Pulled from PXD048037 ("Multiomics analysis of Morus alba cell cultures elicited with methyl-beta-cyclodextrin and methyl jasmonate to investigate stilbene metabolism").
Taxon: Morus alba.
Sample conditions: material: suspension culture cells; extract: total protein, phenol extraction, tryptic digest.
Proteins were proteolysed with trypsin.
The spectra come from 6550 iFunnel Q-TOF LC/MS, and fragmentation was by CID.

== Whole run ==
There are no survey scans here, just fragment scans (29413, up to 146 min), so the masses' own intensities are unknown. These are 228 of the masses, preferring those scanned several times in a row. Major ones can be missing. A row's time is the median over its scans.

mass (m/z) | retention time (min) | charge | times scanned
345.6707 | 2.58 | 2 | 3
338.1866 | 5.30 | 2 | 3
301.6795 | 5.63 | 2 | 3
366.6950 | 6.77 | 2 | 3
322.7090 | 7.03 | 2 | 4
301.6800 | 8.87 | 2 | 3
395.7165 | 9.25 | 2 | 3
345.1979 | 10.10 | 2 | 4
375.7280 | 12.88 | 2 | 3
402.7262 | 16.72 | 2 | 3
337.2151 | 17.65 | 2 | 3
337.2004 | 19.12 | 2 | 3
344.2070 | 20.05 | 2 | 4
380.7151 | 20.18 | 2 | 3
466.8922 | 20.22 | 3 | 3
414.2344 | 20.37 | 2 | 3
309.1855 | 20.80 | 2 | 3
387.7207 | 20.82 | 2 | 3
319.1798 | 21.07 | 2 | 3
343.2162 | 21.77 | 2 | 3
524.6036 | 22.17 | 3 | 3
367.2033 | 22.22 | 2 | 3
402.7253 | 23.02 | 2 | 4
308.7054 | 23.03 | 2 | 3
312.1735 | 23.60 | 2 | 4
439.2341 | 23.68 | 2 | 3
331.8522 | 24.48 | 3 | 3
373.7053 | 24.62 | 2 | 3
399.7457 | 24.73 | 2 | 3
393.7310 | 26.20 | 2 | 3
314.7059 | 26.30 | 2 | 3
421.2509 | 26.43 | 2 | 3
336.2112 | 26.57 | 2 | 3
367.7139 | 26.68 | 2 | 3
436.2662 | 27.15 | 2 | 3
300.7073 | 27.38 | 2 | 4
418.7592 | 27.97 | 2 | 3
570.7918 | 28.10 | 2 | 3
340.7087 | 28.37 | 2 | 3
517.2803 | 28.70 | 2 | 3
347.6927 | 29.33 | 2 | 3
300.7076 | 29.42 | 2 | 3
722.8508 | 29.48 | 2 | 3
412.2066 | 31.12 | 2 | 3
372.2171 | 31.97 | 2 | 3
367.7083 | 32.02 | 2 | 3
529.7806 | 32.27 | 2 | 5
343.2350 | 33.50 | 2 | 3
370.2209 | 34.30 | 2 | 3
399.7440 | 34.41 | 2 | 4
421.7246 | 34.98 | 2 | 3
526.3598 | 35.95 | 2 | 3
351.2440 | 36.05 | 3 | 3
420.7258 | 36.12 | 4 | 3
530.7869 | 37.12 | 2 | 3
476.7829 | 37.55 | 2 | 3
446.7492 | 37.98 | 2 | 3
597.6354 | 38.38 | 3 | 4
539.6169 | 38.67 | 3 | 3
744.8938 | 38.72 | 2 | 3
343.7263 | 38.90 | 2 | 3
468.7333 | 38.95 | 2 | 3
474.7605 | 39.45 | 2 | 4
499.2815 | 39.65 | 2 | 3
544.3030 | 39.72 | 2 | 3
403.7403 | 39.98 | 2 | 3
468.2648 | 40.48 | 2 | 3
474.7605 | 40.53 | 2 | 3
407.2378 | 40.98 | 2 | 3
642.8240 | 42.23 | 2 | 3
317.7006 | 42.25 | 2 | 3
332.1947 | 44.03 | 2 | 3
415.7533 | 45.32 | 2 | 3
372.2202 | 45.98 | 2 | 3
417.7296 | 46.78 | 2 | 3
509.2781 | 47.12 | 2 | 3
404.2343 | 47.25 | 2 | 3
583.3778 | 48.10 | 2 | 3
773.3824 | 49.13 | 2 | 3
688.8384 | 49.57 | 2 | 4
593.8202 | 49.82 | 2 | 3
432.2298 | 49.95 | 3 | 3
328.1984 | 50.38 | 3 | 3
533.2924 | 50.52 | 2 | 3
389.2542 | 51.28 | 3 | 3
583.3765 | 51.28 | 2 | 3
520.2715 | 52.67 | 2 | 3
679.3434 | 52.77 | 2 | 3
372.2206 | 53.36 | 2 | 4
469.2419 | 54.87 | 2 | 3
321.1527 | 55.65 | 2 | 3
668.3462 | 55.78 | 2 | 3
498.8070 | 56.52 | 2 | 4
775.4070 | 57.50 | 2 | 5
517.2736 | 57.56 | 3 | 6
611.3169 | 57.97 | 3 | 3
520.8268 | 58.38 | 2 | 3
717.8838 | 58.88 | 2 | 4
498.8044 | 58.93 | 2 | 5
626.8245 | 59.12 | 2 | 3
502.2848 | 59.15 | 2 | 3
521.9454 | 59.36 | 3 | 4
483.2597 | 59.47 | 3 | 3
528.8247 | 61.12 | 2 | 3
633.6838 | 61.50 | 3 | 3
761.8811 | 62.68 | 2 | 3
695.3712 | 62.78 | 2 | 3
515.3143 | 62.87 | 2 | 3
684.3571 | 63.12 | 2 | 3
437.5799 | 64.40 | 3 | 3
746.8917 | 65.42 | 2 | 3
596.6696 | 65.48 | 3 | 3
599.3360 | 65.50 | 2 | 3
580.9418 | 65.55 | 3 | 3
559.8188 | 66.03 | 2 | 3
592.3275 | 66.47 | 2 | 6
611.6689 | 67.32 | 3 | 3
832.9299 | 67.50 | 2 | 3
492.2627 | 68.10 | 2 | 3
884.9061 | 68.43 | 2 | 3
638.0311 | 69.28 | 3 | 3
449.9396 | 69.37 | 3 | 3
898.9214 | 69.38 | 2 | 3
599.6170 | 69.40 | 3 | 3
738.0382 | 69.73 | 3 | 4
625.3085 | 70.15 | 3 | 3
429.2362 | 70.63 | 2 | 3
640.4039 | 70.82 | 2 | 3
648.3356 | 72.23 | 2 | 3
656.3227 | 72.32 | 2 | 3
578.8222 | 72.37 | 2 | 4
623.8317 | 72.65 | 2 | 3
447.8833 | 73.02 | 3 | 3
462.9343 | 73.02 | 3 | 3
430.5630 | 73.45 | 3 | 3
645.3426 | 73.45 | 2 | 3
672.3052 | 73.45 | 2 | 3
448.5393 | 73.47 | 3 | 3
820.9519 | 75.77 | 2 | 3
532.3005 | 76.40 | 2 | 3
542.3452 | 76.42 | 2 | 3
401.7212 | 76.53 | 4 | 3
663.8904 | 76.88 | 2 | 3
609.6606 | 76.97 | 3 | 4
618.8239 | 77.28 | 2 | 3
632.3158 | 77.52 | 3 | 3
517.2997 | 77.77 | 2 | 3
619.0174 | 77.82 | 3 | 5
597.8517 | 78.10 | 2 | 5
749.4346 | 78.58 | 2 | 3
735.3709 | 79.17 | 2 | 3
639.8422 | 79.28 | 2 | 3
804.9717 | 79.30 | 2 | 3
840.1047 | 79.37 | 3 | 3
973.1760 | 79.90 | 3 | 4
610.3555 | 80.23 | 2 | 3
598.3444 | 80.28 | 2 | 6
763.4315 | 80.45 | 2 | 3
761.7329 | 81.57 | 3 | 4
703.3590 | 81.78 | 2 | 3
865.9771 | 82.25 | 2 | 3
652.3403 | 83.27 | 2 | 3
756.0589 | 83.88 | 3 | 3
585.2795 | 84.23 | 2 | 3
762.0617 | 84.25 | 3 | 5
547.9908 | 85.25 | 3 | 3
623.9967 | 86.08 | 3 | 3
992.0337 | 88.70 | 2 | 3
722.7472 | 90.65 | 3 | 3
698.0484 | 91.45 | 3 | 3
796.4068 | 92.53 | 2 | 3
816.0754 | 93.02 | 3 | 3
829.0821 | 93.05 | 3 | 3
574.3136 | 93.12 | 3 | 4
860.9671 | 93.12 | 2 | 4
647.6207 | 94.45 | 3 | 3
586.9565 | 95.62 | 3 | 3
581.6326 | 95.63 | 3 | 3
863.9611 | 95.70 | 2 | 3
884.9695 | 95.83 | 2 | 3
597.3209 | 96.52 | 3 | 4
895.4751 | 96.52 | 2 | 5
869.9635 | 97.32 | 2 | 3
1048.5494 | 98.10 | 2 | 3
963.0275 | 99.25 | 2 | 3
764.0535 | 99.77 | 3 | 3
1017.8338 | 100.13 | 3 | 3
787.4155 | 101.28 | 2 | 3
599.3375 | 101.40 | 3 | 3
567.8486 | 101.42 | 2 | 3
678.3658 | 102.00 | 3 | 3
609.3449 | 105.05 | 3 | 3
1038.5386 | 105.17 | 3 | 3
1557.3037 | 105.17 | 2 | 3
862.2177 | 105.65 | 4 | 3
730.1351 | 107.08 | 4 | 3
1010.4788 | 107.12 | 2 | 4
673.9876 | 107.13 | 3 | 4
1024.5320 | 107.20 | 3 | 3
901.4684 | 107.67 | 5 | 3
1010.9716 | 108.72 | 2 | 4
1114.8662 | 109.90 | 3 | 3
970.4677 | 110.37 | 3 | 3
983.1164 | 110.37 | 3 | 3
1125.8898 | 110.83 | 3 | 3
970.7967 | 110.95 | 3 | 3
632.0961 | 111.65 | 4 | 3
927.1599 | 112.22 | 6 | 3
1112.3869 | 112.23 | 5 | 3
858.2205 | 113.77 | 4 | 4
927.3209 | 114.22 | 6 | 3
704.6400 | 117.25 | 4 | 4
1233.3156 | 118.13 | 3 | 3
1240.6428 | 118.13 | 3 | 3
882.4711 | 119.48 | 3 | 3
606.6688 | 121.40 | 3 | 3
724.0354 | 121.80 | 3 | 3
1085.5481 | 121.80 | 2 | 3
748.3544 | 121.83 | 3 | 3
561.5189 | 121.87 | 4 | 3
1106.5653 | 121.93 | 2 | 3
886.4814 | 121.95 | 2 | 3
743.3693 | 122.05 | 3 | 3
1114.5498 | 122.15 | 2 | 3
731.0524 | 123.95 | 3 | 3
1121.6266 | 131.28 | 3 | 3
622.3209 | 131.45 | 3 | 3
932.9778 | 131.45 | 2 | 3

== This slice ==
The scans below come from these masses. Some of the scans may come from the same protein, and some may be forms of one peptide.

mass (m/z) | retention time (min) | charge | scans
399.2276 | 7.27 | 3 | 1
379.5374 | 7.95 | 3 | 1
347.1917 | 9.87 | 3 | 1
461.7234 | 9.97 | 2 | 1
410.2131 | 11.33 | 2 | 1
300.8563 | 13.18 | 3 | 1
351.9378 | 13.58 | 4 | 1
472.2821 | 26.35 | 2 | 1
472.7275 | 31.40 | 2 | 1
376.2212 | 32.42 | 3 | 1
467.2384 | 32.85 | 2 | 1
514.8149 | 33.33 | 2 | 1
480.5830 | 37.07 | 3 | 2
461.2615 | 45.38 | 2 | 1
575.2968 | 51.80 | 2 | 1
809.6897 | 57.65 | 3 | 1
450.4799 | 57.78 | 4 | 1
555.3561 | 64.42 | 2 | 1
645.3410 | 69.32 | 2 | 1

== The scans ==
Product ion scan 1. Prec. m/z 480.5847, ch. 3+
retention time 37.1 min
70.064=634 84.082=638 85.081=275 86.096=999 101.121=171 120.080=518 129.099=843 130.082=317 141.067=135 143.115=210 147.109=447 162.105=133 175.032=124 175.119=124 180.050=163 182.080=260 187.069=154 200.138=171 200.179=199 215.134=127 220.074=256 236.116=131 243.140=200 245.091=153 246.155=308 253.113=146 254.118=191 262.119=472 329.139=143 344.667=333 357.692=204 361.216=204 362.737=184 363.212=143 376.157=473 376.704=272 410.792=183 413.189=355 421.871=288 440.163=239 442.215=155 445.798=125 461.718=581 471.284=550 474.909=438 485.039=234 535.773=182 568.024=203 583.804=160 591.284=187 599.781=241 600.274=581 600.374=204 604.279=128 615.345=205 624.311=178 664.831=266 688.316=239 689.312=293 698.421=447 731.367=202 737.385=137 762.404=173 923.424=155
Call: KIEFPHPSEEAR (99%)
Fragment matches:
70.064=634 [Imm-P] 84.082=638 [?] 85.081=275 [?] 86.096=999 [Imm-L/I] 101.121=171 [?] 120.080=518 [Imm-F] 129.099=843 [?] 130.082=317 [?] 141.067=135 [?] 143.115=210 [?] 147.109=447 [?] 162.105=133 [?] 175.032=124 [?] 175.119=124 [y1+] 180.050=163 [?] 182.080=260 [?] 187.069=154 [?] 200.138=171 [?] 200.179=199 [?] 215.134=127 [?] 220.074=256 [?] 236.116=131 [?] 243.140=200 [?] 245.091=153 [?] 246.155=308 [y2+] 253.113=146 [?] 254.118=191 [?] 262.119=472 [?] 329.139=143 [?] 344.667=333 [y6++] 357.692=204 [?] 361.216=204 [?] 362.737=184 [?] 363.212=143 [?] 376.157=473 [?] 376.704=272 [b6++] 410.792=183 [?] 413.189=355 [y7++] 421.871=288 [?] 440.163=239 [?] 442.215=155 [?] 445.798=125 [?] 461.718=581 [y8++] 471.284=550 [?] 474.909=438 [precursor-NH3+++] 485.039=234 [?] 535.773=182 [?] 568.024=203 [?] 583.804=160 [?] 591.284=187 [y5+] 599.781=241 [y10++] 600.274=581 [?] 600.374=204 [?] 604.279=128 [?] 615.345=205 [b5+] 624.311=178 [b11-H2O++] 664.831=266 [?] 688.316=239 [y6+] 689.312=293 [?] 698.421=447 [?] 731.367=202 [?] 737.385=137 [?] 762.404=173 [?] 923.424=155 [?]

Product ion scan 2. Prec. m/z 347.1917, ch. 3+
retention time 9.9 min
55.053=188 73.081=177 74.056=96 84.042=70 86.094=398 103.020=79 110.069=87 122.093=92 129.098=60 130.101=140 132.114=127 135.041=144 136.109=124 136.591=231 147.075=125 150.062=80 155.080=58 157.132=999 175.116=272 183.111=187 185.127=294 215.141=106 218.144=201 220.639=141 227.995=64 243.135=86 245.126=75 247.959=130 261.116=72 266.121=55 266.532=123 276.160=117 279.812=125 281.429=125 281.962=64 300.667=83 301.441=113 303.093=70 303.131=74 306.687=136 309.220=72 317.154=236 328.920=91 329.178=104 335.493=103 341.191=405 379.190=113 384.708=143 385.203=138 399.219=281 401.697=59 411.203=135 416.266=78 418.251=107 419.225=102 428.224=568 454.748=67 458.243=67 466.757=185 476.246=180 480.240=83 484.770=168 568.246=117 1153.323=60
Call: ALSSQHQIR (99%)
Fragment matches:
55.053=188 [?] 73.081=177 [?] 74.056=96 [?] 84.042=70 [?] 86.094=398 [Imm-L/I] 103.020=79 [?] 110.069=87 [Imm-H] 122.093=92 [?] 129.098=60 [?] 130.101=140 [?] 132.114=127 [?] 135.041=144 [?] 136.109=124 [?] 136.591=231 [?] 147.075=125 [?] 150.062=80 [?] 155.080=58 [?] 157.132=999 [a2+] 175.116=272 [y1+] 183.111=187 [?] 185.127=294 [b2+] 215.141=106 [?] 218.144=201 [?] 220.639=141 [?] 227.995=64 [?] 243.135=86 [?] 245.126=75 [?] 247.959=130 [?] 261.116=72 [?] 266.121=55 [?] 266.532=123 [?] 276.160=117 [?] 279.812=125 [?] 281.429=125 [?] 281.962=64 [?] 300.667=83 [?] 301.441=113 [?] 303.093=70 [?] 303.131=74 [int SSQ] 306.687=136 [?] 309.220=72 [?] 317.154=236 [?] 328.920=91 [?] 329.178=104 [?] 335.493=103 [?] 341.191=405 [y5++] 379.190=113 [?] 384.708=143 [y6++] 385.203=138 [?] 399.219=281 [?] 401.697=59 [?] 411.203=135 [?] 416.266=78 [y3+] 418.251=107 [?] 419.225=102 [y7-H2O++] 428.224=568 [y7++] 454.748=67 [?] 458.243=67 [?] 466.757=185 [?] 476.246=180 [y8-NH3++] 480.240=83 [?] 484.770=168 [y8++] 568.246=117 [?] 1153.323=60 [?]

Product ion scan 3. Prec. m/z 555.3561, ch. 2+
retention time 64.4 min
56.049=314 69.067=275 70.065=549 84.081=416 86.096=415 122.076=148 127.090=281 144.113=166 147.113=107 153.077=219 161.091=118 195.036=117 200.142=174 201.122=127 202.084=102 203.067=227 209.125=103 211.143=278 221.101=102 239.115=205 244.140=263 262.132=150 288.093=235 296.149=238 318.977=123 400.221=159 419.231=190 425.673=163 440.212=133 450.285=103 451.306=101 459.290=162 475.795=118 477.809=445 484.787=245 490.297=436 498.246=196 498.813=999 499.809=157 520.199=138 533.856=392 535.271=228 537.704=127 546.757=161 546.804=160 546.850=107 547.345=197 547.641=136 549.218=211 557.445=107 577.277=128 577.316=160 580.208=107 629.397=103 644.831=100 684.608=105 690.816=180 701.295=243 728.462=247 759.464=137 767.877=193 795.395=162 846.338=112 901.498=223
Call: IPK(carb)VQQLLK (90%)
Fragment matches:
56.049=314 [?] 69.067=275 [?] 70.065=549 [Imm-P] 84.081=416 [Imm-K-NH3] 86.096=415 [Imm-L/I] 122.076=148 [?] 127.090=281 [?] 144.113=166 [?] 147.113=107 [y1+] 153.077=219 [?] 161.091=118 [?] 195.036=117 [?] 200.142=174 [?] 201.122=127 [?] 202.084=102 [?] 203.067=227 [?] 209.125=103 [?] 211.143=278 [b2+] 221.101=102 [?] 239.115=205 [?] 244.140=263 [?] 262.132=150 [?] 288.093=235 [?] 296.149=238 [?] 318.977=123 [?] 400.221=159 [?] 419.231=190 [?] 425.673=163 [?] 440.212=133 [?] 450.285=103 [y7++] 451.306=101 [?] 459.290=162 [?] 475.795=118 [?] 477.809=445 [?] 484.787=245 [?] 490.297=436 [y8-NH3++] 498.246=196 [?] 498.813=999 [y8++] 499.809=157 [?] 520.199=138 [?] 533.856=392 [?] 535.271=228 [?] 537.704=127 [?] 546.757=161 [?] 546.804=160 [?] 546.850=107 [?] 547.345=197 [?] 547.641=136 [?] 549.218=211 [?] 557.445=107 [?] 577.277=128 [?] 577.316=160 [?] 580.208=107 [?] 629.397=103 [y5+] 644.831=100 [?] 684.608=105 [?] 690.816=180 [?] 701.295=243 [?] 728.462=247 [y6+] 759.464=137 [?] 767.877=193 [?] 795.395=162 [?] 846.338=112 [?] 901.498=223 [?]

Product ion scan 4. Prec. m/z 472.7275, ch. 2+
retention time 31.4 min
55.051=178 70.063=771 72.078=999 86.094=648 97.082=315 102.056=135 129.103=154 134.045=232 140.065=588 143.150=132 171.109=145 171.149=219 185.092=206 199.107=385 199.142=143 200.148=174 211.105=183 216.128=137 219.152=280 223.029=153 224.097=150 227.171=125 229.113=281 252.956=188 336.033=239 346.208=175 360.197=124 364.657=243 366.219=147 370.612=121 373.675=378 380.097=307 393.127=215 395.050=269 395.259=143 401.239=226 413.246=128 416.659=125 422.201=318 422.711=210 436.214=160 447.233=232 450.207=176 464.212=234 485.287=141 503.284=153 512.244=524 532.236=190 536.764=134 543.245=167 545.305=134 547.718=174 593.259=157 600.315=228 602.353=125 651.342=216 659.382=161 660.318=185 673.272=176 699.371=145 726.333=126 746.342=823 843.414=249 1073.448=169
Call: TPSFSSYR (90%)
Fragment matches:
55.051=178 [?] 70.063=771 [Imm-P] 72.078=999 [?] 86.094=648 [?] 97.082=315 [?] 102.056=135 [?] 129.103=154 [?] 134.045=232 [?] 140.065=588 [?] 143.150=132 [?] 171.109=145 [a2+] 171.149=219 [?] 185.092=206 [?] 199.107=385 [b2+] 199.142=143 [?] 200.148=174 [?] 211.105=183 [?] 216.128=137 [?] 219.152=280 [?] 223.029=153 [?] 224.097=150 [?] 227.171=125 [?] 229.113=281 [?] 252.956=188 [?] 336.033=239 [?] 346.208=175 [?] 360.197=124 [?] 364.657=243 [?] 366.219=147 [?] 370.612=121 [?] 373.675=378 [y6++] 380.097=307 [?] 393.127=215 [?] 395.050=269 [?] 395.259=143 [?] 401.239=226 [?] 413.246=128 [?] 416.659=125 [?] 422.201=318 [y7++] 422.711=210 [?] 436.214=160 [?] 447.233=232 [?] 450.207=176 [?] 464.212=234 [precursor-NH3++] 485.287=141 [?] 503.284=153 [?] 512.244=524 [y4+] 532.236=190 [?] 536.764=134 [?] 543.245=167 [?] 545.305=134 [?] 547.718=174 [?] 593.259=157 [?] 600.315=228 [?] 602.353=125 [?] 651.342=216 [?] 659.382=161 [?] 660.318=185 [?] 673.272=176 [?] 699.371=145 [?] 726.333=126 [?] 746.342=823 [y6+] 843.414=249 [?] 1073.448=169 [?]

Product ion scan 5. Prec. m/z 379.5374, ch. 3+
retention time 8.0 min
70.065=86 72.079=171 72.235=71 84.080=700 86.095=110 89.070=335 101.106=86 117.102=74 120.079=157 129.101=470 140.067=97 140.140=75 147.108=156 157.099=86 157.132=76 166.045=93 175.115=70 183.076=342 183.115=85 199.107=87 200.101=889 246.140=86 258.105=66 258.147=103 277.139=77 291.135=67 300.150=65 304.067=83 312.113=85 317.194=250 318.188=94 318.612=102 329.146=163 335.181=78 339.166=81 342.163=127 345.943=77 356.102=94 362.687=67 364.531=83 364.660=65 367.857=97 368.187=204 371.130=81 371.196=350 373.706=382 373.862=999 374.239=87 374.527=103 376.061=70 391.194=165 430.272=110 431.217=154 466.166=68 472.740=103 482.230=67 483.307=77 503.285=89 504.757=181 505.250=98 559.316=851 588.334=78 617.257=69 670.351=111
Call: KFDDKEVQK (99%)
Fragment matches:
70.065=86 [?] 72.079=171 [Imm-V] 72.235=71 [?] 84.080=700 [Imm-K-NH3] 86.095=110 [?] 89.070=335 [?] 101.106=86 [a1+] 117.102=74 [?] 120.079=157 [Imm-F] 129.101=470 [y1-H2O+] 140.067=97 [?] 140.140=75 [?] 147.108=156 [?] 157.099=86 [?] 157.132=76 [?] 166.045=93 [?] 175.115=70 [?] 183.076=342 [?] 183.115=85 [?] 199.107=87 [?] 200.101=889 [?] 246.140=86 [?] 258.105=66 [?] 258.147=103 [y2-NH3+] 277.139=77 [?] 291.135=67 [?] 300.150=65 [?] 304.067=83 [?] 312.113=85 [?] 317.194=250 [?] 318.188=94 [?] 318.612=102 [?] 329.146=163 [?] 335.181=78 [?] 339.166=81 [?] 342.163=127 [?] 345.943=77 [?] 356.102=94 [?] 362.687=67 [?] 364.531=83 [?] 364.660=65 [?] 367.857=97 [?] 368.187=204 [?] 371.130=81 [?] 371.196=350 [?] 373.706=382 [y6++] 373.862=999 [precursor-NH3+++] 374.239=87 [y3+] 374.527=103 [?] 376.061=70 [?] 391.194=165 [b3+] 430.272=110 [?] 431.217=154 [y7++] 466.166=68 [?] 472.740=103 [?] 482.230=67 [?] 483.307=77 [?] 503.285=89 [y4+] 504.757=181 [y8++] 505.250=98 [?] 559.316=851 [?] 588.334=78 [?] 617.257=69 [?] 670.351=111 [?]

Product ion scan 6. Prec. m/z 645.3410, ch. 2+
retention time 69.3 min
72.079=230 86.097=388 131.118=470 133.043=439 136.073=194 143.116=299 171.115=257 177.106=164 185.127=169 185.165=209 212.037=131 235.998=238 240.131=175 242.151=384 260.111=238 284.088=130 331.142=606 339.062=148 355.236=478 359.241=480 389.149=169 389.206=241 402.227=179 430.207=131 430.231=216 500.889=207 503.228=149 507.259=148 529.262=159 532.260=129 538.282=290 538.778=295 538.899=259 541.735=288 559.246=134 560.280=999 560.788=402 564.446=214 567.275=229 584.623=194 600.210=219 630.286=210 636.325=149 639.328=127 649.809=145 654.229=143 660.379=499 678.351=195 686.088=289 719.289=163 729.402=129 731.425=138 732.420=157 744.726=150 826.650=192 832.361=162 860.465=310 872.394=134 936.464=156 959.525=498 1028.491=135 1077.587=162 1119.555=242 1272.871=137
Call: AVC(cam)VEAGMLALR (99%)
Fragment matches:
72.079=230 [Imm-V] 86.097=388 [Imm-L/I] 131.118=470 [?] 133.043=439 [Imm-C(cam)] 136.073=194 [?] 143.116=299 [a2+] 171.115=257 [b2+] 177.106=164 [?] 185.127=169 [?] 185.165=209 [?] 212.037=131 [?] 235.998=238 [?] 240.131=175 [?] 242.151=384 [?] 260.111=238 [?] 284.088=130 [?] 331.142=606 [b3+] 339.062=148 [?] 355.236=478 [?] 359.241=480 [y3+] 389.149=169 [int C(cam)VE] 389.206=241 [?] 402.227=179 [?] 430.207=131 [b4+] 430.231=216 [?] 500.889=207 [?] 503.228=149 [?] 507.259=148 [?] 529.262=159 [?] 532.260=129 [?] 538.282=290 [?] 538.778=295 [?] 538.899=259 [?] 541.735=288 [?] 559.246=134 [b5+] 560.280=999 [y10++] 560.788=402 [?] 564.446=214 [?] 567.275=229 [?] 584.623=194 [?] 600.210=219 [?] 630.286=210 [b6+] 636.325=149 [precursor-H2O++] 639.328=127 [?] 649.809=145 [?] 654.229=143 [?] 660.379=499 [y6+] 678.351=195 [?] 686.088=289 [?] 719.289=163 [?] 729.402=129 [?] 731.425=138 [y7+] 732.420=157 [?] 744.726=150 [?] 826.650=192 [?] 832.361=162 [?] 860.465=310 [y8+] 872.394=134 [?] 936.464=156 [?] 959.525=498 [y9+] 1028.491=135 [?] 1077.587=162 [?] 1119.555=242 [y10+] 1272.871=137 [?]

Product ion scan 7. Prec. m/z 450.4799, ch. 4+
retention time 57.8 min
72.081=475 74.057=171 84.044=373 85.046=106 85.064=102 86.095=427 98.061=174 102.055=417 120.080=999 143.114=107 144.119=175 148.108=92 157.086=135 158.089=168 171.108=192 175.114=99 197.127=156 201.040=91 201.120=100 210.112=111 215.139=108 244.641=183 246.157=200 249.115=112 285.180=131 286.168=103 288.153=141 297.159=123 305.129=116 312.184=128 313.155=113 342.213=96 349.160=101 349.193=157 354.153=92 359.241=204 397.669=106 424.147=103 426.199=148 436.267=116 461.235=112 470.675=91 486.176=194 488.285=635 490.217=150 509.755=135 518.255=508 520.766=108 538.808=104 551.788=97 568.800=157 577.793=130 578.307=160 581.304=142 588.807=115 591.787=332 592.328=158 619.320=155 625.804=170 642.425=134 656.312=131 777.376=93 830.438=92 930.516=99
Call: KMNVHPDVNFEELAR (90%)
Fragment matches:
72.081=475 [Imm-V] 74.057=171 [?] 84.044=373 [Imm-E-H2O] 85.046=106 [?] 85.064=102 [?] 86.095=427 [Imm-L/I] 98.061=174 [?] 102.055=417 [Imm-E] 120.080=999 [Imm-F] 143.114=107 [?] 144.119=175 [?] 148.108=92 [?] 157.086=135 [?] 158.089=168 [y1-NH3+] 171.108=192 [?] 175.114=99 [?] 197.127=156 [?] 201.040=91 [?] 201.120=100 [?] 210.112=111 [?] 215.139=108 [?] 244.641=183 [y4++] 246.157=200 [y2+] 249.115=112 [?] 285.180=131 [?] 286.168=103 [?] 288.153=141 [?] 297.159=123 [?] 305.129=116 [?] 312.184=128 [?] 313.155=113 [?] 342.213=96 [y3-NH3+] 349.160=101 [?] 349.193=157 [?] 354.153=92 [?] 359.241=204 [y3+] 397.669=106 [?] 424.147=103 [?] 426.199=148 [int PDVN] 436.267=116 [?] 461.235=112 [b8++] 470.675=91 [?] 486.176=194 [?] 488.285=635 [y4+] 490.217=150 [?] 509.755=135 [?] 518.255=508 [b9++] 520.766=108 [?] 538.808=104 [?] 551.788=97 [?] 568.800=157 [?] 577.793=130 [?] 578.307=160 [?] 581.304=142 [?] 588.807=115 [?] 591.787=332 [b10++] 592.328=158 [?] 619.320=155 [?] 625.804=170 [?] 642.425=134 [?] 656.312=131 [b11++] 777.376=93 [b13++] 830.438=92 [?] 930.516=99 [?]

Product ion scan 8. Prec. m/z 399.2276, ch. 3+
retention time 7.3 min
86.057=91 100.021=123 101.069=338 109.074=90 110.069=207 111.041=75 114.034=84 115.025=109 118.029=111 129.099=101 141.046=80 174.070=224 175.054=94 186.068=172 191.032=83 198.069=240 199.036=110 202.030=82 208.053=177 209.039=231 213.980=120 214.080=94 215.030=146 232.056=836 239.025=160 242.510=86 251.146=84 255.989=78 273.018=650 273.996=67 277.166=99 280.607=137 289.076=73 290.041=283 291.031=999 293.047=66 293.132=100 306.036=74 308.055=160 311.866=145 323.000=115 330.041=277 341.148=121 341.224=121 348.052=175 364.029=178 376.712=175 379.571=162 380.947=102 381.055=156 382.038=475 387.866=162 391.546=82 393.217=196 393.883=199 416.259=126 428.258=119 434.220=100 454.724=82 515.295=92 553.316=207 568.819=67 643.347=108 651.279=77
Call: RALSSQHQIR (90%)
Fragment matches:
86.057=91 [?] 100.021=123 [?] 101.069=338 [Imm-Q] 109.074=90 [?] 110.069=207 [Imm-H] 111.041=75 [?] 114.034=84 [?] 115.025=109 [?] 118.029=111 [?] 129.099=101 [?] 141.046=80 [?] 174.070=224 [?] 175.054=94 [?] 186.068=172 [?] 191.032=83 [?] 198.069=240 [?] 199.036=110 [?] 202.030=82 [?] 208.053=177 [?] 209.039=231 [?] 213.980=120 [?] 214.080=94 [?] 215.030=146 [?] 232.056=836 [?] 239.025=160 [?] 242.510=86 [?] 251.146=84 [?] 255.989=78 [?] 273.018=650 [?] 273.996=67 [?] 277.166=99 [y4++] 280.607=137 [?] 289.076=73 [?] 290.041=283 [?] 291.031=999 [?] 293.047=66 [?] 293.132=100 [?] 306.036=74 [?] 308.055=160 [?] 311.866=145 [?] 323.000=115 [?] 330.041=277 [?] 341.148=121 [?] 341.224=121 [b3+] 348.052=175 [?] 364.029=178 [?] 376.712=175 [?] 379.571=162 [?] 380.947=102 [?] 381.055=156 [?] 382.038=475 [?] 387.866=162 [?] 391.546=82 [?] 393.217=196 [precursor-H2O+++] 393.883=199 [?] 416.259=126 [y3+] 428.258=119 [b4+] 434.220=100 [?] 454.724=82 [?] 515.295=92 [b5+] 553.316=207 [y4+] 568.819=67 [?] 643.347=108 [b6+] 651.279=77 [?]

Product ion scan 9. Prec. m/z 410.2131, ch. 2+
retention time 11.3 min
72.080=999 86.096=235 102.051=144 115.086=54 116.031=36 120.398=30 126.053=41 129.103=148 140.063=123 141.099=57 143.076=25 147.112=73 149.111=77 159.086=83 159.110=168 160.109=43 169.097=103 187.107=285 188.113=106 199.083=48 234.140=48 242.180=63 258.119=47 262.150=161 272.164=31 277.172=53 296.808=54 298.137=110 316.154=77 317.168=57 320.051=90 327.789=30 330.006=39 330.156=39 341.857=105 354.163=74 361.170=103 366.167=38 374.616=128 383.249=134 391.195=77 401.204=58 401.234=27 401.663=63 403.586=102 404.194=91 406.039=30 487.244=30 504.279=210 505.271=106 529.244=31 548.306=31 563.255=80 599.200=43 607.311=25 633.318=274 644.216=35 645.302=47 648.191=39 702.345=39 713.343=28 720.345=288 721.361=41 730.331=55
Call: VSELESR (99%)
Fragment matches:
72.080=999 [Imm-V] 86.096=235 [Imm-L/I] 102.051=144 [?] 115.086=54 [?] 116.031=36 [?] 120.398=30 [?] 126.053=41 [?] 129.103=148 [?] 140.063=123 [?] 141.099=57 [?] 143.076=25 [?] 147.112=73 [?] 149.111=77 [?] 159.086=83 [?] 159.110=168 [a2+] 160.109=43 [?] 169.097=103 [b2-H2O+] 187.107=285 [b2+] 188.113=106 [?] 199.083=48 [?] 234.140=48 [?] 242.180=63 [?] 258.119=47 [?] 262.150=161 [y2+] 272.164=31 [?] 277.172=53 [?] 296.808=54 [?] 298.137=110 [b3-H2O+] 316.154=77 [b3+] 317.168=57 [y5++] 320.051=90 [?] 327.789=30 [?] 330.006=39 [?] 330.156=39 [?] 341.857=105 [?] 354.163=74 [?] 361.170=103 [?] 366.167=38 [?] 374.616=128 [?] 383.249=134 [?] 391.195=77 [y3+] 401.204=58 [precursor-H2O++] 401.234=27 [?] 401.663=63 [?] 403.586=102 [?] 404.194=91 [?] 406.039=30 [?] 487.244=30 [y4-NH3+] 504.279=210 [y4+] 505.271=106 [?] 529.244=31 [?] 548.306=31 [?] 563.255=80 [?] 599.200=43 [?] 607.311=25 [?] 633.318=274 [y5+] 644.216=35 [?] 645.302=47 [b6+] 648.191=39 [?] 702.345=39 [y6-H2O+] 713.343=28 [?] 720.345=288 [y6+] 721.361=41 [?] 730.331=55 [?]

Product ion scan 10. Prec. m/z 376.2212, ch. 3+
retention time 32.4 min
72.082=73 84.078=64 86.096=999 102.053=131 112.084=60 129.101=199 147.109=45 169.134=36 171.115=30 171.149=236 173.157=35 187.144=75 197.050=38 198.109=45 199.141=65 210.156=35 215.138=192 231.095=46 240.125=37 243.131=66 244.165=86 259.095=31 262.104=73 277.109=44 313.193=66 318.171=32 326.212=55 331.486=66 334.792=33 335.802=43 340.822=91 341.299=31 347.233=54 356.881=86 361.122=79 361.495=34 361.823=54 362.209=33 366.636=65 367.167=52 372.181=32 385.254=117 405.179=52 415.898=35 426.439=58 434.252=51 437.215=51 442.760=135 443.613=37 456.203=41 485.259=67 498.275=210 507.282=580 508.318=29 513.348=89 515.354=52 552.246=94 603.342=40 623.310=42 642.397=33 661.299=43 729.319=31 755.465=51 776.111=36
Call: LEEIEKPLR (99%)
Fragment matches:
72.082=73 [?] 84.078=64 [?] 86.096=999 [Imm-L/I] 102.053=131 [Imm-E] 112.084=60 [?] 129.101=199 [?] 147.109=45 [?] 169.134=36 [?] 171.115=30 [?] 171.149=236 [?] 173.157=35 [?] 187.144=75 [?] 197.050=38 [?] 198.109=45 [?] 199.141=65 [?] 210.156=35 [?] 215.138=192 [a2+] 231.095=46 [?] 240.125=37 [?] 243.131=66 [b2+] 244.165=86 [?] 259.095=31 [?] 262.104=73 [?] 277.109=44 [?] 313.193=66 [?] 318.171=32 [?] 326.212=55 [?] 331.486=66 [?] 334.792=33 [?] 335.802=43 [?] 340.822=91 [?] 341.299=31 [?] 347.233=54 [?] 356.881=86 [?] 361.122=79 [?] 361.495=34 [?] 361.823=54 [?] 362.209=33 [?] 366.636=65 [?] 367.167=52 [?] 372.181=32 [b3+] 385.254=117 [y3+] 405.179=52 [?] 415.898=35 [?] 426.439=58 [?] 434.252=51 [y7-NH3++] 437.215=51 [?] 442.760=135 [y7++] 443.613=37 [?] 456.203=41 [?] 485.259=67 [b4+] 498.275=210 [y8-H2O++] 507.282=580 [y8++] 508.318=29 [?] 513.348=89 [y4+] 515.354=52 [?] 552.246=94 [?] 603.342=40 [?] 623.310=42 [?] 642.397=33 [y5+] 661.299=43 [?] 729.319=31 [?] 755.465=51 [y6+] 776.111=36 [?]

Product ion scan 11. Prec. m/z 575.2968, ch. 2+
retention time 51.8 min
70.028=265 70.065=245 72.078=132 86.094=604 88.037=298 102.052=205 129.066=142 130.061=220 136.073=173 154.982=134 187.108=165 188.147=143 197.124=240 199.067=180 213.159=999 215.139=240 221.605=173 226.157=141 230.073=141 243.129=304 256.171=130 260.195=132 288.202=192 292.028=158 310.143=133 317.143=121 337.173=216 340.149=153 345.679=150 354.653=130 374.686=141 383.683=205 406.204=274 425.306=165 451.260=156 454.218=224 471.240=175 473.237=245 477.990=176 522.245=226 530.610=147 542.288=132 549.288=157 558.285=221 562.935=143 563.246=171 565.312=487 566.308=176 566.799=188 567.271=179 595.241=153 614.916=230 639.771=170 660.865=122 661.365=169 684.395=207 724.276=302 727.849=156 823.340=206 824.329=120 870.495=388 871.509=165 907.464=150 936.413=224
Call: ELDNINYLR (98%)
Fragment matches:
70.028=265 [?] 70.065=245 [?] 72.078=132 [?] 86.094=604 [Imm-L/I] 88.037=298 [?] 102.052=205 [?] 129.066=142 [?] 130.061=220 [?] 136.073=173 [Imm-Y] 154.982=134 [?] 187.108=165 [?] 188.147=143 [?] 197.124=240 [?] 199.067=180 [?] 213.159=999 [?] 215.139=240 [a2+] 221.605=173 [?] 226.157=141 [?] 230.073=141 [?] 243.129=304 [?] 256.171=130 [?] 260.195=132 [?] 288.202=192 [y2+] 292.028=158 [?] 310.143=133 [?] 317.143=121 [?] 337.173=216 [?] 340.149=153 [b3-H2O+] 345.679=150 [?] 354.653=130 [?] 374.686=141 [?] 383.683=205 [?] 406.204=274 [?] 425.306=165 [?] 451.260=156 [y3+] 454.218=224 [?] 471.240=175 [?] 473.237=245 [?] 477.990=176 [?] 522.245=226 [?] 530.610=147 [?] 542.288=132 [?] 549.288=157 [?] 558.285=221 [?] 562.935=143 [?] 563.246=171 [?] 565.312=487 [y4+] 566.308=176 [?] 566.799=188 [?] 567.271=179 [b5-H2O+] 595.241=153 [?] 614.916=230 [?] 639.771=170 [?] 660.865=122 [?] 661.365=169 [y5-NH3+] 684.395=207 [?] 724.276=302 [?] 727.849=156 [?] 823.340=206 [?] 824.329=120 [?] 870.495=388 [?] 871.509=165 [?] 907.464=150 [y7+] 936.413=224 [?]

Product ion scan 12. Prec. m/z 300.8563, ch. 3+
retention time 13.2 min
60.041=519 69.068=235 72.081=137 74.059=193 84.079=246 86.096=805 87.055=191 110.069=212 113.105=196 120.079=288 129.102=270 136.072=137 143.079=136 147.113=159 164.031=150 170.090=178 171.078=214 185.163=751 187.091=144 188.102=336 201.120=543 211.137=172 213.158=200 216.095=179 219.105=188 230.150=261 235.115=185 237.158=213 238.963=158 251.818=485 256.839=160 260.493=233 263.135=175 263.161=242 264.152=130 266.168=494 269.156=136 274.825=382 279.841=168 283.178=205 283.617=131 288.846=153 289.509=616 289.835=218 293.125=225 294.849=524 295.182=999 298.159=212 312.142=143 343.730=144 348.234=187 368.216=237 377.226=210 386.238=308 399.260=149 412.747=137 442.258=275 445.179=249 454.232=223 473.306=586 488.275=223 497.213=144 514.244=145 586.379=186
Call: NTVIPTKK (70%)
Fragment matches:
60.041=519 [?] 69.068=235 [?] 72.081=137 [Imm-V] 74.059=193 [y1++] 84.079=246 [Imm-K-NH3] 86.096=805 [Imm-L/I] 87.055=191 [a1+] 110.069=212 [?] 113.105=196 [?] 120.079=288 [?] 129.102=270 [y1-H2O+] 136.072=137 [?] 143.079=136 [?] 147.113=159 [y1+] 164.031=150 [?] 170.090=178 [?] 171.078=214 [?] 185.163=751 [?] 187.091=144 [?] 188.102=336 [a2+] 201.120=543 [?] 211.137=172 [?] 213.158=200 [?] 216.095=179 [b2+] 219.105=188 [?] 230.150=261 [?] 235.115=185 [?] 237.158=213 [y4++] 238.963=158 [?] 251.818=485 [?] 256.839=160 [?] 260.493=233 [?] 263.135=175 [?] 263.161=242 [?] 264.152=130 [?] 266.168=494 [?] 269.156=136 [?] 274.825=382 [?] 279.841=168 [?] 283.178=205 [?] 283.617=131 [?] 288.846=153 [?] 289.509=616 [?] 289.835=218 [?] 293.125=225 [?] 294.849=524 [precursor-H2O+++] 295.182=999 [precursor-NH3+++] 298.159=212 [?] 312.142=143 [?] 343.730=144 [?] 348.234=187 [?] 368.216=237 [?] 377.226=210 [?] 386.238=308 [?] 399.260=149 [?] 412.747=137 [?] 442.258=275 [?] 445.179=249 [?] 454.232=223 [?] 473.306=586 [y4+] 488.275=223 [?] 497.213=144 [?] 514.244=145 [?] 586.379=186 [?]

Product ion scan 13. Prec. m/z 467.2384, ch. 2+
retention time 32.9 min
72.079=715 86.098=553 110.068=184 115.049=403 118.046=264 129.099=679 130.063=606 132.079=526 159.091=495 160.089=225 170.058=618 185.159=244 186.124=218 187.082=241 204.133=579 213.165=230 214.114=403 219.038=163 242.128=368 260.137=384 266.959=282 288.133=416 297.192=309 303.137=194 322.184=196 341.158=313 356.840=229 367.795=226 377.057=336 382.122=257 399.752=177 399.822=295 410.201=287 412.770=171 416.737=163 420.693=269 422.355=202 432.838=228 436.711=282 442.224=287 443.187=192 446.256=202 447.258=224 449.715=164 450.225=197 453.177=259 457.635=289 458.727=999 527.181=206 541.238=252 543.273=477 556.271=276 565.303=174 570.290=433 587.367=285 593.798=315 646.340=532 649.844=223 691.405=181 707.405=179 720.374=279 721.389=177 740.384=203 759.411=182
Call: WTAEIEGK (90%)
Fragment matches:
72.079=715 [?] 86.098=553 [Imm-L/I] 110.068=184 [?] 115.049=403 [?] 118.046=264 [?] 129.099=679 [?] 130.063=606 [?] 132.079=526 [?] 159.091=495 [Imm-W] 160.089=225 [?] 170.058=618 [?] 185.159=244 [?] 186.124=218 [y2-H2O+] 187.082=241 [?] 204.133=579 [y2+] 213.165=230 [?] 214.114=403 [?] 219.038=163 [?] 242.128=368 [?] 260.137=384 [a2+] 266.959=282 [?] 288.133=416 [b2+] 297.192=309 [?] 303.137=194 [?] 322.184=196 [?] 341.158=313 [b3-H2O+] 356.840=229 [?] 367.795=226 [?] 377.057=336 [?] 382.122=257 [?] 399.752=177 [?] 399.822=295 [?] 410.201=287 [?] 412.770=171 [?] 416.737=163 [?] 420.693=269 [?] 422.355=202 [?] 432.838=228 [?] 436.711=282 [?] 442.224=287 [?] 443.187=192 [?] 446.256=202 [y4+] 447.258=224 [?] 449.715=164 [?] 450.225=197 [?] 453.177=259 [?] 457.635=289 [?] 458.727=999 [precursor-NH3++] 527.181=206 [?] 541.238=252 [?] 543.273=477 [?] 556.271=276 [?] 565.303=174 [?] 570.290=433 [?] 587.367=285 [?] 593.798=315 [?] 646.340=532 [y6+] 649.844=223 [?] 691.405=181 [?] 707.405=179 [?] 720.374=279 [?] 721.389=177 [?] 740.384=203 [?] 759.411=182 [?]

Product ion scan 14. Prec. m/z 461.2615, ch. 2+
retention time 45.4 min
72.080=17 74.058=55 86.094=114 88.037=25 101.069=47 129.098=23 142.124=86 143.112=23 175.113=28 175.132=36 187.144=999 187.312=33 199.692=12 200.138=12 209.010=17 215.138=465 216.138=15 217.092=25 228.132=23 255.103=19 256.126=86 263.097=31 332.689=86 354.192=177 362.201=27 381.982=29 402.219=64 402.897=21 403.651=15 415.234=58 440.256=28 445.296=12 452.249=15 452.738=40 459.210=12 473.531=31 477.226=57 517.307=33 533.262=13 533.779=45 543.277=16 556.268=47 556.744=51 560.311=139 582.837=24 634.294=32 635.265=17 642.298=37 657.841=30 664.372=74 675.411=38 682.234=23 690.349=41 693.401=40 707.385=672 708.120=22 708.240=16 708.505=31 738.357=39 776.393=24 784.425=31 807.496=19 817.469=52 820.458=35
Call: TIFDVK(carb)R (80%)
Fragment matches:
72.080=17 [Imm-V] 74.058=55 [a1+] 86.094=114 [Imm-L/I] 88.037=25 [?] 101.069=47 [?] 129.098=23 [?] 142.124=86 [?] 143.112=23 [?] 175.113=28 [?] 175.132=36 [?] 187.144=999 [a2+] 187.312=33 [?] 199.692=12 [?] 200.138=12 [?] 209.010=17 [?] 215.138=465 [b2+] 216.138=15 [?] 217.092=25 [?] 228.132=23 [?] 255.103=19 [?] 256.126=86 [?] 263.097=31 [?] 332.689=86 [?] 354.192=177 [y5++] 362.201=27 [b3+] 381.982=29 [?] 402.219=64 [y6-NH3++] 402.897=21 [?] 403.651=15 [?] 415.234=58 [?] 440.256=28 [?] 445.296=12 [y3+] 452.249=15 [precursor-H2O++] 452.738=40 [precursor-NH3++] 459.210=12 [?] 473.531=31 [?] 477.226=57 [b4+] 517.307=33 [?] 533.262=13 [?] 533.779=45 [?] 543.277=16 [y4-NH3+] 556.268=47 [?] 556.744=51 [?] 560.311=139 [y4+] 582.837=24 [?] 634.294=32 [?] 635.265=17 [?] 642.298=37 [?] 657.841=30 [?] 664.372=74 [?] 675.411=38 [?] 682.234=23 [?] 690.349=41 [y5-NH3+] 693.401=40 [?] 707.385=672 [y5+] 708.120=22 [?] 708.240=16 [?] 708.505=31 [?] 738.357=39 [?] 776.393=24 [?] 784.425=31 [?] 807.496=19 [?] 817.469=52 [?] 820.458=35 [y6+]

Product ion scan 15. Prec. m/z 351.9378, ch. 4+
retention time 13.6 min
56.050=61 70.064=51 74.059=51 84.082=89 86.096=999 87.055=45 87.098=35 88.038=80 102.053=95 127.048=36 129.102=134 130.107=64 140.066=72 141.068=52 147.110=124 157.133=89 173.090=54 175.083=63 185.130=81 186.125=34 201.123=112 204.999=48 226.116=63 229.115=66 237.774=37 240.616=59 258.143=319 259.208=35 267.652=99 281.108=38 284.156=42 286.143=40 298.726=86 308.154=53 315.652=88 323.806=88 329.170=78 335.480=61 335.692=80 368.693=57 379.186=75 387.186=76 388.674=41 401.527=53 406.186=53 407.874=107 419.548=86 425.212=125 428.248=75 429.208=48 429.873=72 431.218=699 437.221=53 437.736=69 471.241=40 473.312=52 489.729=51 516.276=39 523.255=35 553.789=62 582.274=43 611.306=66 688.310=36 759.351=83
Call: LADKLESDEKEK (90%)
Fragment matches:
56.050=61 [?] 70.064=51 [?] 74.059=51 [y1++] 84.082=89 [Imm-K-NH3] 86.096=999 [Imm-L/I] 87.055=45 [?] 87.098=35 [Imm-L/I M+1] 88.038=80 [Imm-D] 102.053=95 [?] 127.048=36 [?] 129.102=134 [y1-H2O+] 130.107=64 [?] 140.066=72 [?] 141.068=52 [?] 147.110=124 [?] 157.133=89 [a2+] 173.090=54 [?] 175.083=63 [?] 185.130=81 [b2+] 186.125=34 [?] 201.123=112 [?] 204.999=48 [?] 226.116=63 [?] 229.115=66 [?] 237.774=37 [?] 240.616=59 [?] 258.143=319 [y2-H2O+] 259.208=35 [?] 267.652=99 [?] 281.108=38 [?] 284.156=42 [?] 286.143=40 [?] 298.726=86 [?] 308.154=53 [?] 315.652=88 [?] 323.806=88 [?] 329.170=78 [?] 335.480=61 [?] 335.692=80 [b6++] 368.693=57 [?] 379.186=75 [?] 387.186=76 [int EKE] 388.674=41 [?] 401.527=53 [?] 406.186=53 [?] 407.874=107 [?] 419.548=86 [?] 425.212=125 [?] 428.248=75 [b4+] 429.208=48 [?] 429.873=72 [?] 431.218=699 [y11+++] 437.221=53 [?] 437.736=69 [?] 471.241=40 [?] 473.312=52 [?] 489.729=51 [?] 516.276=39 [y4-NH3+] 523.255=35 [?] 553.789=62 [?] 582.274=43 [?] 611.306=66 [?] 688.310=36 [?] 759.351=83 [?]

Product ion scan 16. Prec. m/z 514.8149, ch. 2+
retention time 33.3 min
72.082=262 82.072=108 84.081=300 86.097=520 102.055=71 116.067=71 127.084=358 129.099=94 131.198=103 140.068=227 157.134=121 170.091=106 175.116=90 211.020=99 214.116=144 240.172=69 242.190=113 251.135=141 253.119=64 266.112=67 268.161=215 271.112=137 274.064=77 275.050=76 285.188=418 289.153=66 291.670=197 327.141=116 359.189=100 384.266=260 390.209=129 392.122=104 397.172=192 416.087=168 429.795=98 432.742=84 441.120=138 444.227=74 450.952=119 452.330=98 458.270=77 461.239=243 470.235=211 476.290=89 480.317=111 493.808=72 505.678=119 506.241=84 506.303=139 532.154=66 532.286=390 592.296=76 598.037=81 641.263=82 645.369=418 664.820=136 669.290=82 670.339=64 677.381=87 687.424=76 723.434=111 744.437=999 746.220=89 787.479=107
Call: IK(carb)VIAATNR (90%)
Fragment matches:
72.082=262 [Imm-V] 82.072=108 [?] 84.081=300 [?] 86.097=520 [Imm-L/I] 102.055=71 [?] 116.067=71 [?] 127.084=358 [?] 129.099=94 [?] 131.198=103 [?] 140.068=227 [?] 157.134=121 [?] 170.091=106 [?] 175.116=90 [y1+] 211.020=99 [?] 214.116=144 [?] 240.172=69 [b4-H2O++] 242.190=113 [?] 251.135=141 [?] 253.119=64 [?] 266.112=67 [?] 268.161=215 [b2-NH3+] 271.112=137 [?] 274.064=77 [?] 275.050=76 [?] 285.188=418 [b2+] 289.153=66 [?] 291.670=197 [?] 327.141=116 [?] 359.189=100 [?] 384.266=260 [b3+] 390.209=129 [y3+] 392.122=104 [?] 397.172=192 [?] 416.087=168 [?] 429.795=98 [?] 432.742=84 [?] 441.120=138 [?] 444.227=74 [y4-NH3+] 450.952=119 [?] 452.330=98 [?] 458.270=77 [y8++] 461.239=243 [y4+] 470.235=211 [?] 476.290=89 [?] 480.317=111 [b4-NH3+] 493.808=72 [?] 505.678=119 [?] 506.241=84 [?] 506.303=139 [precursor-NH3++] 532.154=66 [?] 532.286=390 [y5+] 592.296=76 [?] 598.037=81 [?] 641.263=82 [?] 645.369=418 [y6+] 664.820=136 [?] 669.290=82 [?] 670.339=64 [?] 677.381=87 [?] 687.424=76 [?] 723.434=111 [b7-NH3+] 744.437=999 [y7+] 746.220=89 [?] 787.479=107 [?]

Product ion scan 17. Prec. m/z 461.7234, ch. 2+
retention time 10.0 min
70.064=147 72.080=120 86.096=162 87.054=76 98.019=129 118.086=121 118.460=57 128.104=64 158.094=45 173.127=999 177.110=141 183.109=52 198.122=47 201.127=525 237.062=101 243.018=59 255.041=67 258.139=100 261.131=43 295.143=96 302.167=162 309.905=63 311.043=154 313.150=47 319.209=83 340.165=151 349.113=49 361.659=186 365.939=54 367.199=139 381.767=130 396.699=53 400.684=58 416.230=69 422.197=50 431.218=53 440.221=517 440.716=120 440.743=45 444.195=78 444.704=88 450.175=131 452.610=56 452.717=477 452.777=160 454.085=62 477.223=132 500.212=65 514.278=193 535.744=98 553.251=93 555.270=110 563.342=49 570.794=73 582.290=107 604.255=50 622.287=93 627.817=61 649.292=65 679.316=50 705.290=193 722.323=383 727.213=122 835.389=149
Call: SLTK(carb)DC(cam)R (70%)
Fragment matches:
70.064=147 [?] 72.080=120 [?] 86.096=162 [Imm-L/I] 87.054=76 [?] 98.019=129 [?] 118.086=121 [?] 118.460=57 [?] 128.104=64 [?] 158.094=45 [y1-NH3+] 173.127=999 [a2+] 177.110=141 [?] 183.109=52 [b2-H2O+] 198.122=47 [?] 201.127=525 [b2+] 237.062=101 [?] 243.018=59 [?] 255.041=67 [?] 258.139=100 [?] 261.131=43 [?] 295.143=96 [?] 302.167=162 [b3+] 309.905=63 [?] 311.043=154 [?] 313.150=47 [?] 319.209=83 [?] 340.165=151 [?] 349.113=49 [?] 361.659=186 [y5++] 365.939=54 [?] 367.199=139 [?] 381.767=130 [?] 396.699=53 [?] 400.684=58 [?] 416.230=69 [?] 422.197=50 [?] 431.218=53 [?] 440.221=517 [?] 440.716=120 [?] 440.743=45 [?] 444.195=78 [?] 444.704=88 [?] 450.175=131 [y3+] 452.610=56 [?] 452.717=477 [precursor-H2O++] 452.777=160 [?] 454.085=62 [?] 477.223=132 [?] 500.212=65 [?] 514.278=193 [?] 535.744=98 [?] 553.251=93 [?] 555.270=110 [?] 563.342=49 [?] 570.794=73 [?] 582.290=107 [?] 604.255=50 [y4-NH3+] 622.287=93 [?] 627.817=61 [?] 649.292=65 [?] 679.316=50 [?] 705.290=193 [y5-NH3+] 722.323=383 [y5+] 727.213=122 [?] 835.389=149 [?]

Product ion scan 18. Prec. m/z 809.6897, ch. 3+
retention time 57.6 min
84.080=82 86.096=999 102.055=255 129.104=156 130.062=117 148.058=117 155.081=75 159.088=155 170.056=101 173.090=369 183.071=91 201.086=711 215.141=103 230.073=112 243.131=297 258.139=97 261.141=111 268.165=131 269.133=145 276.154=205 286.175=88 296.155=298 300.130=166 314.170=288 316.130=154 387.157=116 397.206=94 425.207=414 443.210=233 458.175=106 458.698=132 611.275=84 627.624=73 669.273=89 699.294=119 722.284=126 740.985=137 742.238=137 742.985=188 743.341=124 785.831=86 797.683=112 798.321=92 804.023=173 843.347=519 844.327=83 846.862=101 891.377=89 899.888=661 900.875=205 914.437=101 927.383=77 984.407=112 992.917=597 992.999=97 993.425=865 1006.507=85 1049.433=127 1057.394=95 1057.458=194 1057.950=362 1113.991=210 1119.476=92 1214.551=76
Call: EALEWLDDNQSAEKEDYDEK (99%)
Fragment matches:
84.080=82 [Imm-K-NH3] 86.096=999 [Imm-L/I] 102.055=255 [a1+] 129.104=156 [y1-H2O+] 130.062=117 [?] 148.058=117 [?] 155.081=75 [?] 159.088=155 [?] 170.056=101 [?] 173.090=369 [a2+] 183.071=91 [?] 201.086=711 [b2+] 215.141=103 [?] 230.073=112 [?] 243.131=297 [?] 258.139=97 [?] 261.141=111 [?] 268.165=131 [?] 269.133=145 [?] 276.154=205 [y2+] 286.175=88 [a3+] 296.155=298 [b3-H2O+] 300.130=166 [?] 314.170=288 [b3+] 316.130=154 [int EW] 387.157=116 [?] 397.206=94 [?] 425.207=414 [b4-H2O+] 443.210=233 [b4+] 458.175=106 [?] 458.698=132 [?] 611.275=84 [b5-H2O+] 627.624=73 [?] 669.273=89 [y5+] 699.294=119 [?] 722.284=126 [?] 740.985=137 [?] 742.238=137 [?] 742.985=188 [?] 743.341=124 [?] 785.831=86 [y13++] 797.683=112 [?] 798.321=92 [y6+] 804.023=173 [precursor-NH3+++] 843.347=519 [y14++] 844.327=83 [?] 846.862=101 [?] 891.377=89 [y15-NH3++] 899.888=661 [y15++] 900.875=205 [?] 914.437=101 [?] 927.383=77 [?] 984.407=112 [y16-NH3++] 992.917=597 [y16++] 992.999=97 [?] 993.425=865 [y16++ M+1] 1006.507=85 [?] 1049.433=127 [?] 1057.394=95 [?] 1057.458=194 [y17++] 1057.950=362 [y17++ M+1] 1113.991=210 [y18++] 1119.476=92 [?] 1214.551=76 [b10+]

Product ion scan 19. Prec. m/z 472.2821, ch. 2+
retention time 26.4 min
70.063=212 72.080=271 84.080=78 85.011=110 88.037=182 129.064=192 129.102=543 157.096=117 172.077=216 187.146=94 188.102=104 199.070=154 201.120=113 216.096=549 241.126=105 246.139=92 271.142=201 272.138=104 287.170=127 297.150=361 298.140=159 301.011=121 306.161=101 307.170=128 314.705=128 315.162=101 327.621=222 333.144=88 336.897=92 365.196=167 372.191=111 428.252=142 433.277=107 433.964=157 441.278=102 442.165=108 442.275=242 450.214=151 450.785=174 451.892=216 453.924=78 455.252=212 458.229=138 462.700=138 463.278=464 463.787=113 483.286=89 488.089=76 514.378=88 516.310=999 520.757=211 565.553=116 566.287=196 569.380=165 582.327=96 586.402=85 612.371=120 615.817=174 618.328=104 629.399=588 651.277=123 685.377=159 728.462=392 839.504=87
Call: NTVIPTK(carb)K (25%)
Fragment matches:
70.063=212 [Imm-P] 72.080=271 [Imm-V] 84.080=78 [Imm-K-NH3] 85.011=110 [?] 88.037=182 [?] 129.064=192 [?] 129.102=543 [y1-H2O+] 157.096=117 [?] 172.077=216 [?] 187.146=94 [?] 188.102=104 [a2+] 199.070=154 [b2-NH3+] 201.120=113 [int TV] 216.096=549 [b2+] 241.126=105 [?] 246.139=92 [?] 271.142=201 [?] 272.138=104 [?] 287.170=127 [a3+] 297.150=361 [b3-H2O+] 298.140=159 [b3-NH3+] 301.011=121 [?] 306.161=101 [?] 307.170=128 [?] 314.705=128 [?] 315.162=101 [b3+] 327.621=222 [?] 333.144=88 [?] 336.897=92 [?] 365.196=167 [?] 372.191=111 [?] 428.252=142 [b4+] 433.277=107 [?] 433.964=157 [?] 441.278=102 [?] 442.165=108 [?] 442.275=242 [?] 450.214=151 [?] 450.785=174 [?] 451.892=216 [?] 453.924=78 [?] 455.252=212 [?] 458.229=138 [?] 462.700=138 [?] 463.278=464 [precursor-H2O++] 463.787=113 [?] 483.286=89 [int IPTK(carb)] 488.089=76 [?] 514.378=88 [?] 516.310=999 [y4+] 520.757=211 [?] 565.553=116 [?] 566.287=196 [?] 569.380=165 [?] 582.327=96 [?] 586.402=85 [?] 612.371=120 [y5-NH3+] 615.817=174 [?] 618.328=104 [?] 629.399=588 [y5+] 651.277=123 [?] 685.377=159 [?] 728.462=392 [y6+] 839.504=87 [?]

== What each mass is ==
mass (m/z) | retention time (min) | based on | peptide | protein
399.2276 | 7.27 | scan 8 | RALSSQHQIR | Luminal-binding protein 5 (W9RWI9)
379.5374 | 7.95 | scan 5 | KFDDKEVQK | Luminal-binding protein 5 (W9RWI9)
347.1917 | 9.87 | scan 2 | ALSSQHQIR | Luminal-binding protein 5 (W9RWI9)
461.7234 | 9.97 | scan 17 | SLTK(carb)DC(cam)R (uncertain) | Luminal-binding protein 5 (W9RWI9), if the peptide is right
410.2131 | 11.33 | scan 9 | VSELESR | BAG family molecular chaperone regulator 7 (W9S1M7)
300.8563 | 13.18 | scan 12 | NTVIPTKK (uncertain) | Luminal-binding protein 5 (W9RWI9), if the peptide is right
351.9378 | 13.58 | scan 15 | LADKLESDEKEK | Luminal-binding protein 5 (W9RWI9)
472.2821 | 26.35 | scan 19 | NTVIPTK(carb)K (only a guess) | Luminal-binding protein 5 (W9RWI9), if the peptide is right
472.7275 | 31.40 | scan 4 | TPSFSSYR | BAG family molecular chaperone regulator 7 (W9S1M7)
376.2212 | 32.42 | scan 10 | LEEIEKPLR | Nuclear matrix constituent protein 1-like protein (W9R5Q2)
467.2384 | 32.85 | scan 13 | WTAEIEGK | BAG family molecular chaperone regulator 7 (W9S1M7)
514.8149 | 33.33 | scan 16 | IK(carb)VIAATNR | 26S protease regulatory subunit 6A-A-like protein (W9RKL9)
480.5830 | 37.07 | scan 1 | KIEFPHPSEEAR | 26S protease regulatory subunit 6A-A-like protein (W9RKL9)
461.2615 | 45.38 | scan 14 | TIFDVK(carb)R (uncertain) | Luminal-binding protein 5 (W9RWI9), if the peptide is right
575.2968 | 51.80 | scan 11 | ELDNINYLR | Nuclear matrix constituent protein 1-like protein (W9R5Q2)
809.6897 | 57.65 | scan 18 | EALEWLDDNQSAEKEDYDEK | Luminal-binding protein 5 (W9RWI9)
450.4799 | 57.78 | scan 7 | KMNVHPDVNFEELAR | 26S protease regulatory subunit 6A-A-like protein (W9RKL9)
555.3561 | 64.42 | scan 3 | IPK(carb)VQQLLK | Luminal-binding protein 5 (W9RWI9)
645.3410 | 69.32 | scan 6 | AVC(cam)VEAGMLALR | 26S protease regulatory subunit 6A-A-like protein (W9RKL9)

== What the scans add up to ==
- Scans 1, 6, 7 and 16: 4 peptides of 26S protease regulatory subunit 6A-A-like protein (L484_000857, W9RKL9, Morus notabilis). These scans cover residues 68-76, 93-104, 114-128 and 140-151 of its 181 residues.
- Scans 2, 3, 5, 8, 15 and 18: 6 peptides of Luminal-binding protein 5 (L484_007819, W9RWI9, Morus notabilis). These scans cover residues 109-117, 304-313, 375-383, 591-602 and 609-628 of its 667 residues. Scans 12, 14, 17 and 19 may belong here too.
- Scans 4, 9 and 13: 3 peptides of BAG family molecular chaperone regulator 7 (L484_003384, W9S1M7, Morus notabilis). These scans cover residues 82-89, 110-116 and 176-183 of its 416 residues.
- Scans 10 and 11: 2 peptides of Nuclear matrix constituent protein 1-like protein (L484_009144, W9R5Q2, Morus notabilis). These scans cover residues 668-676 and 689-697 of its 1203 residues.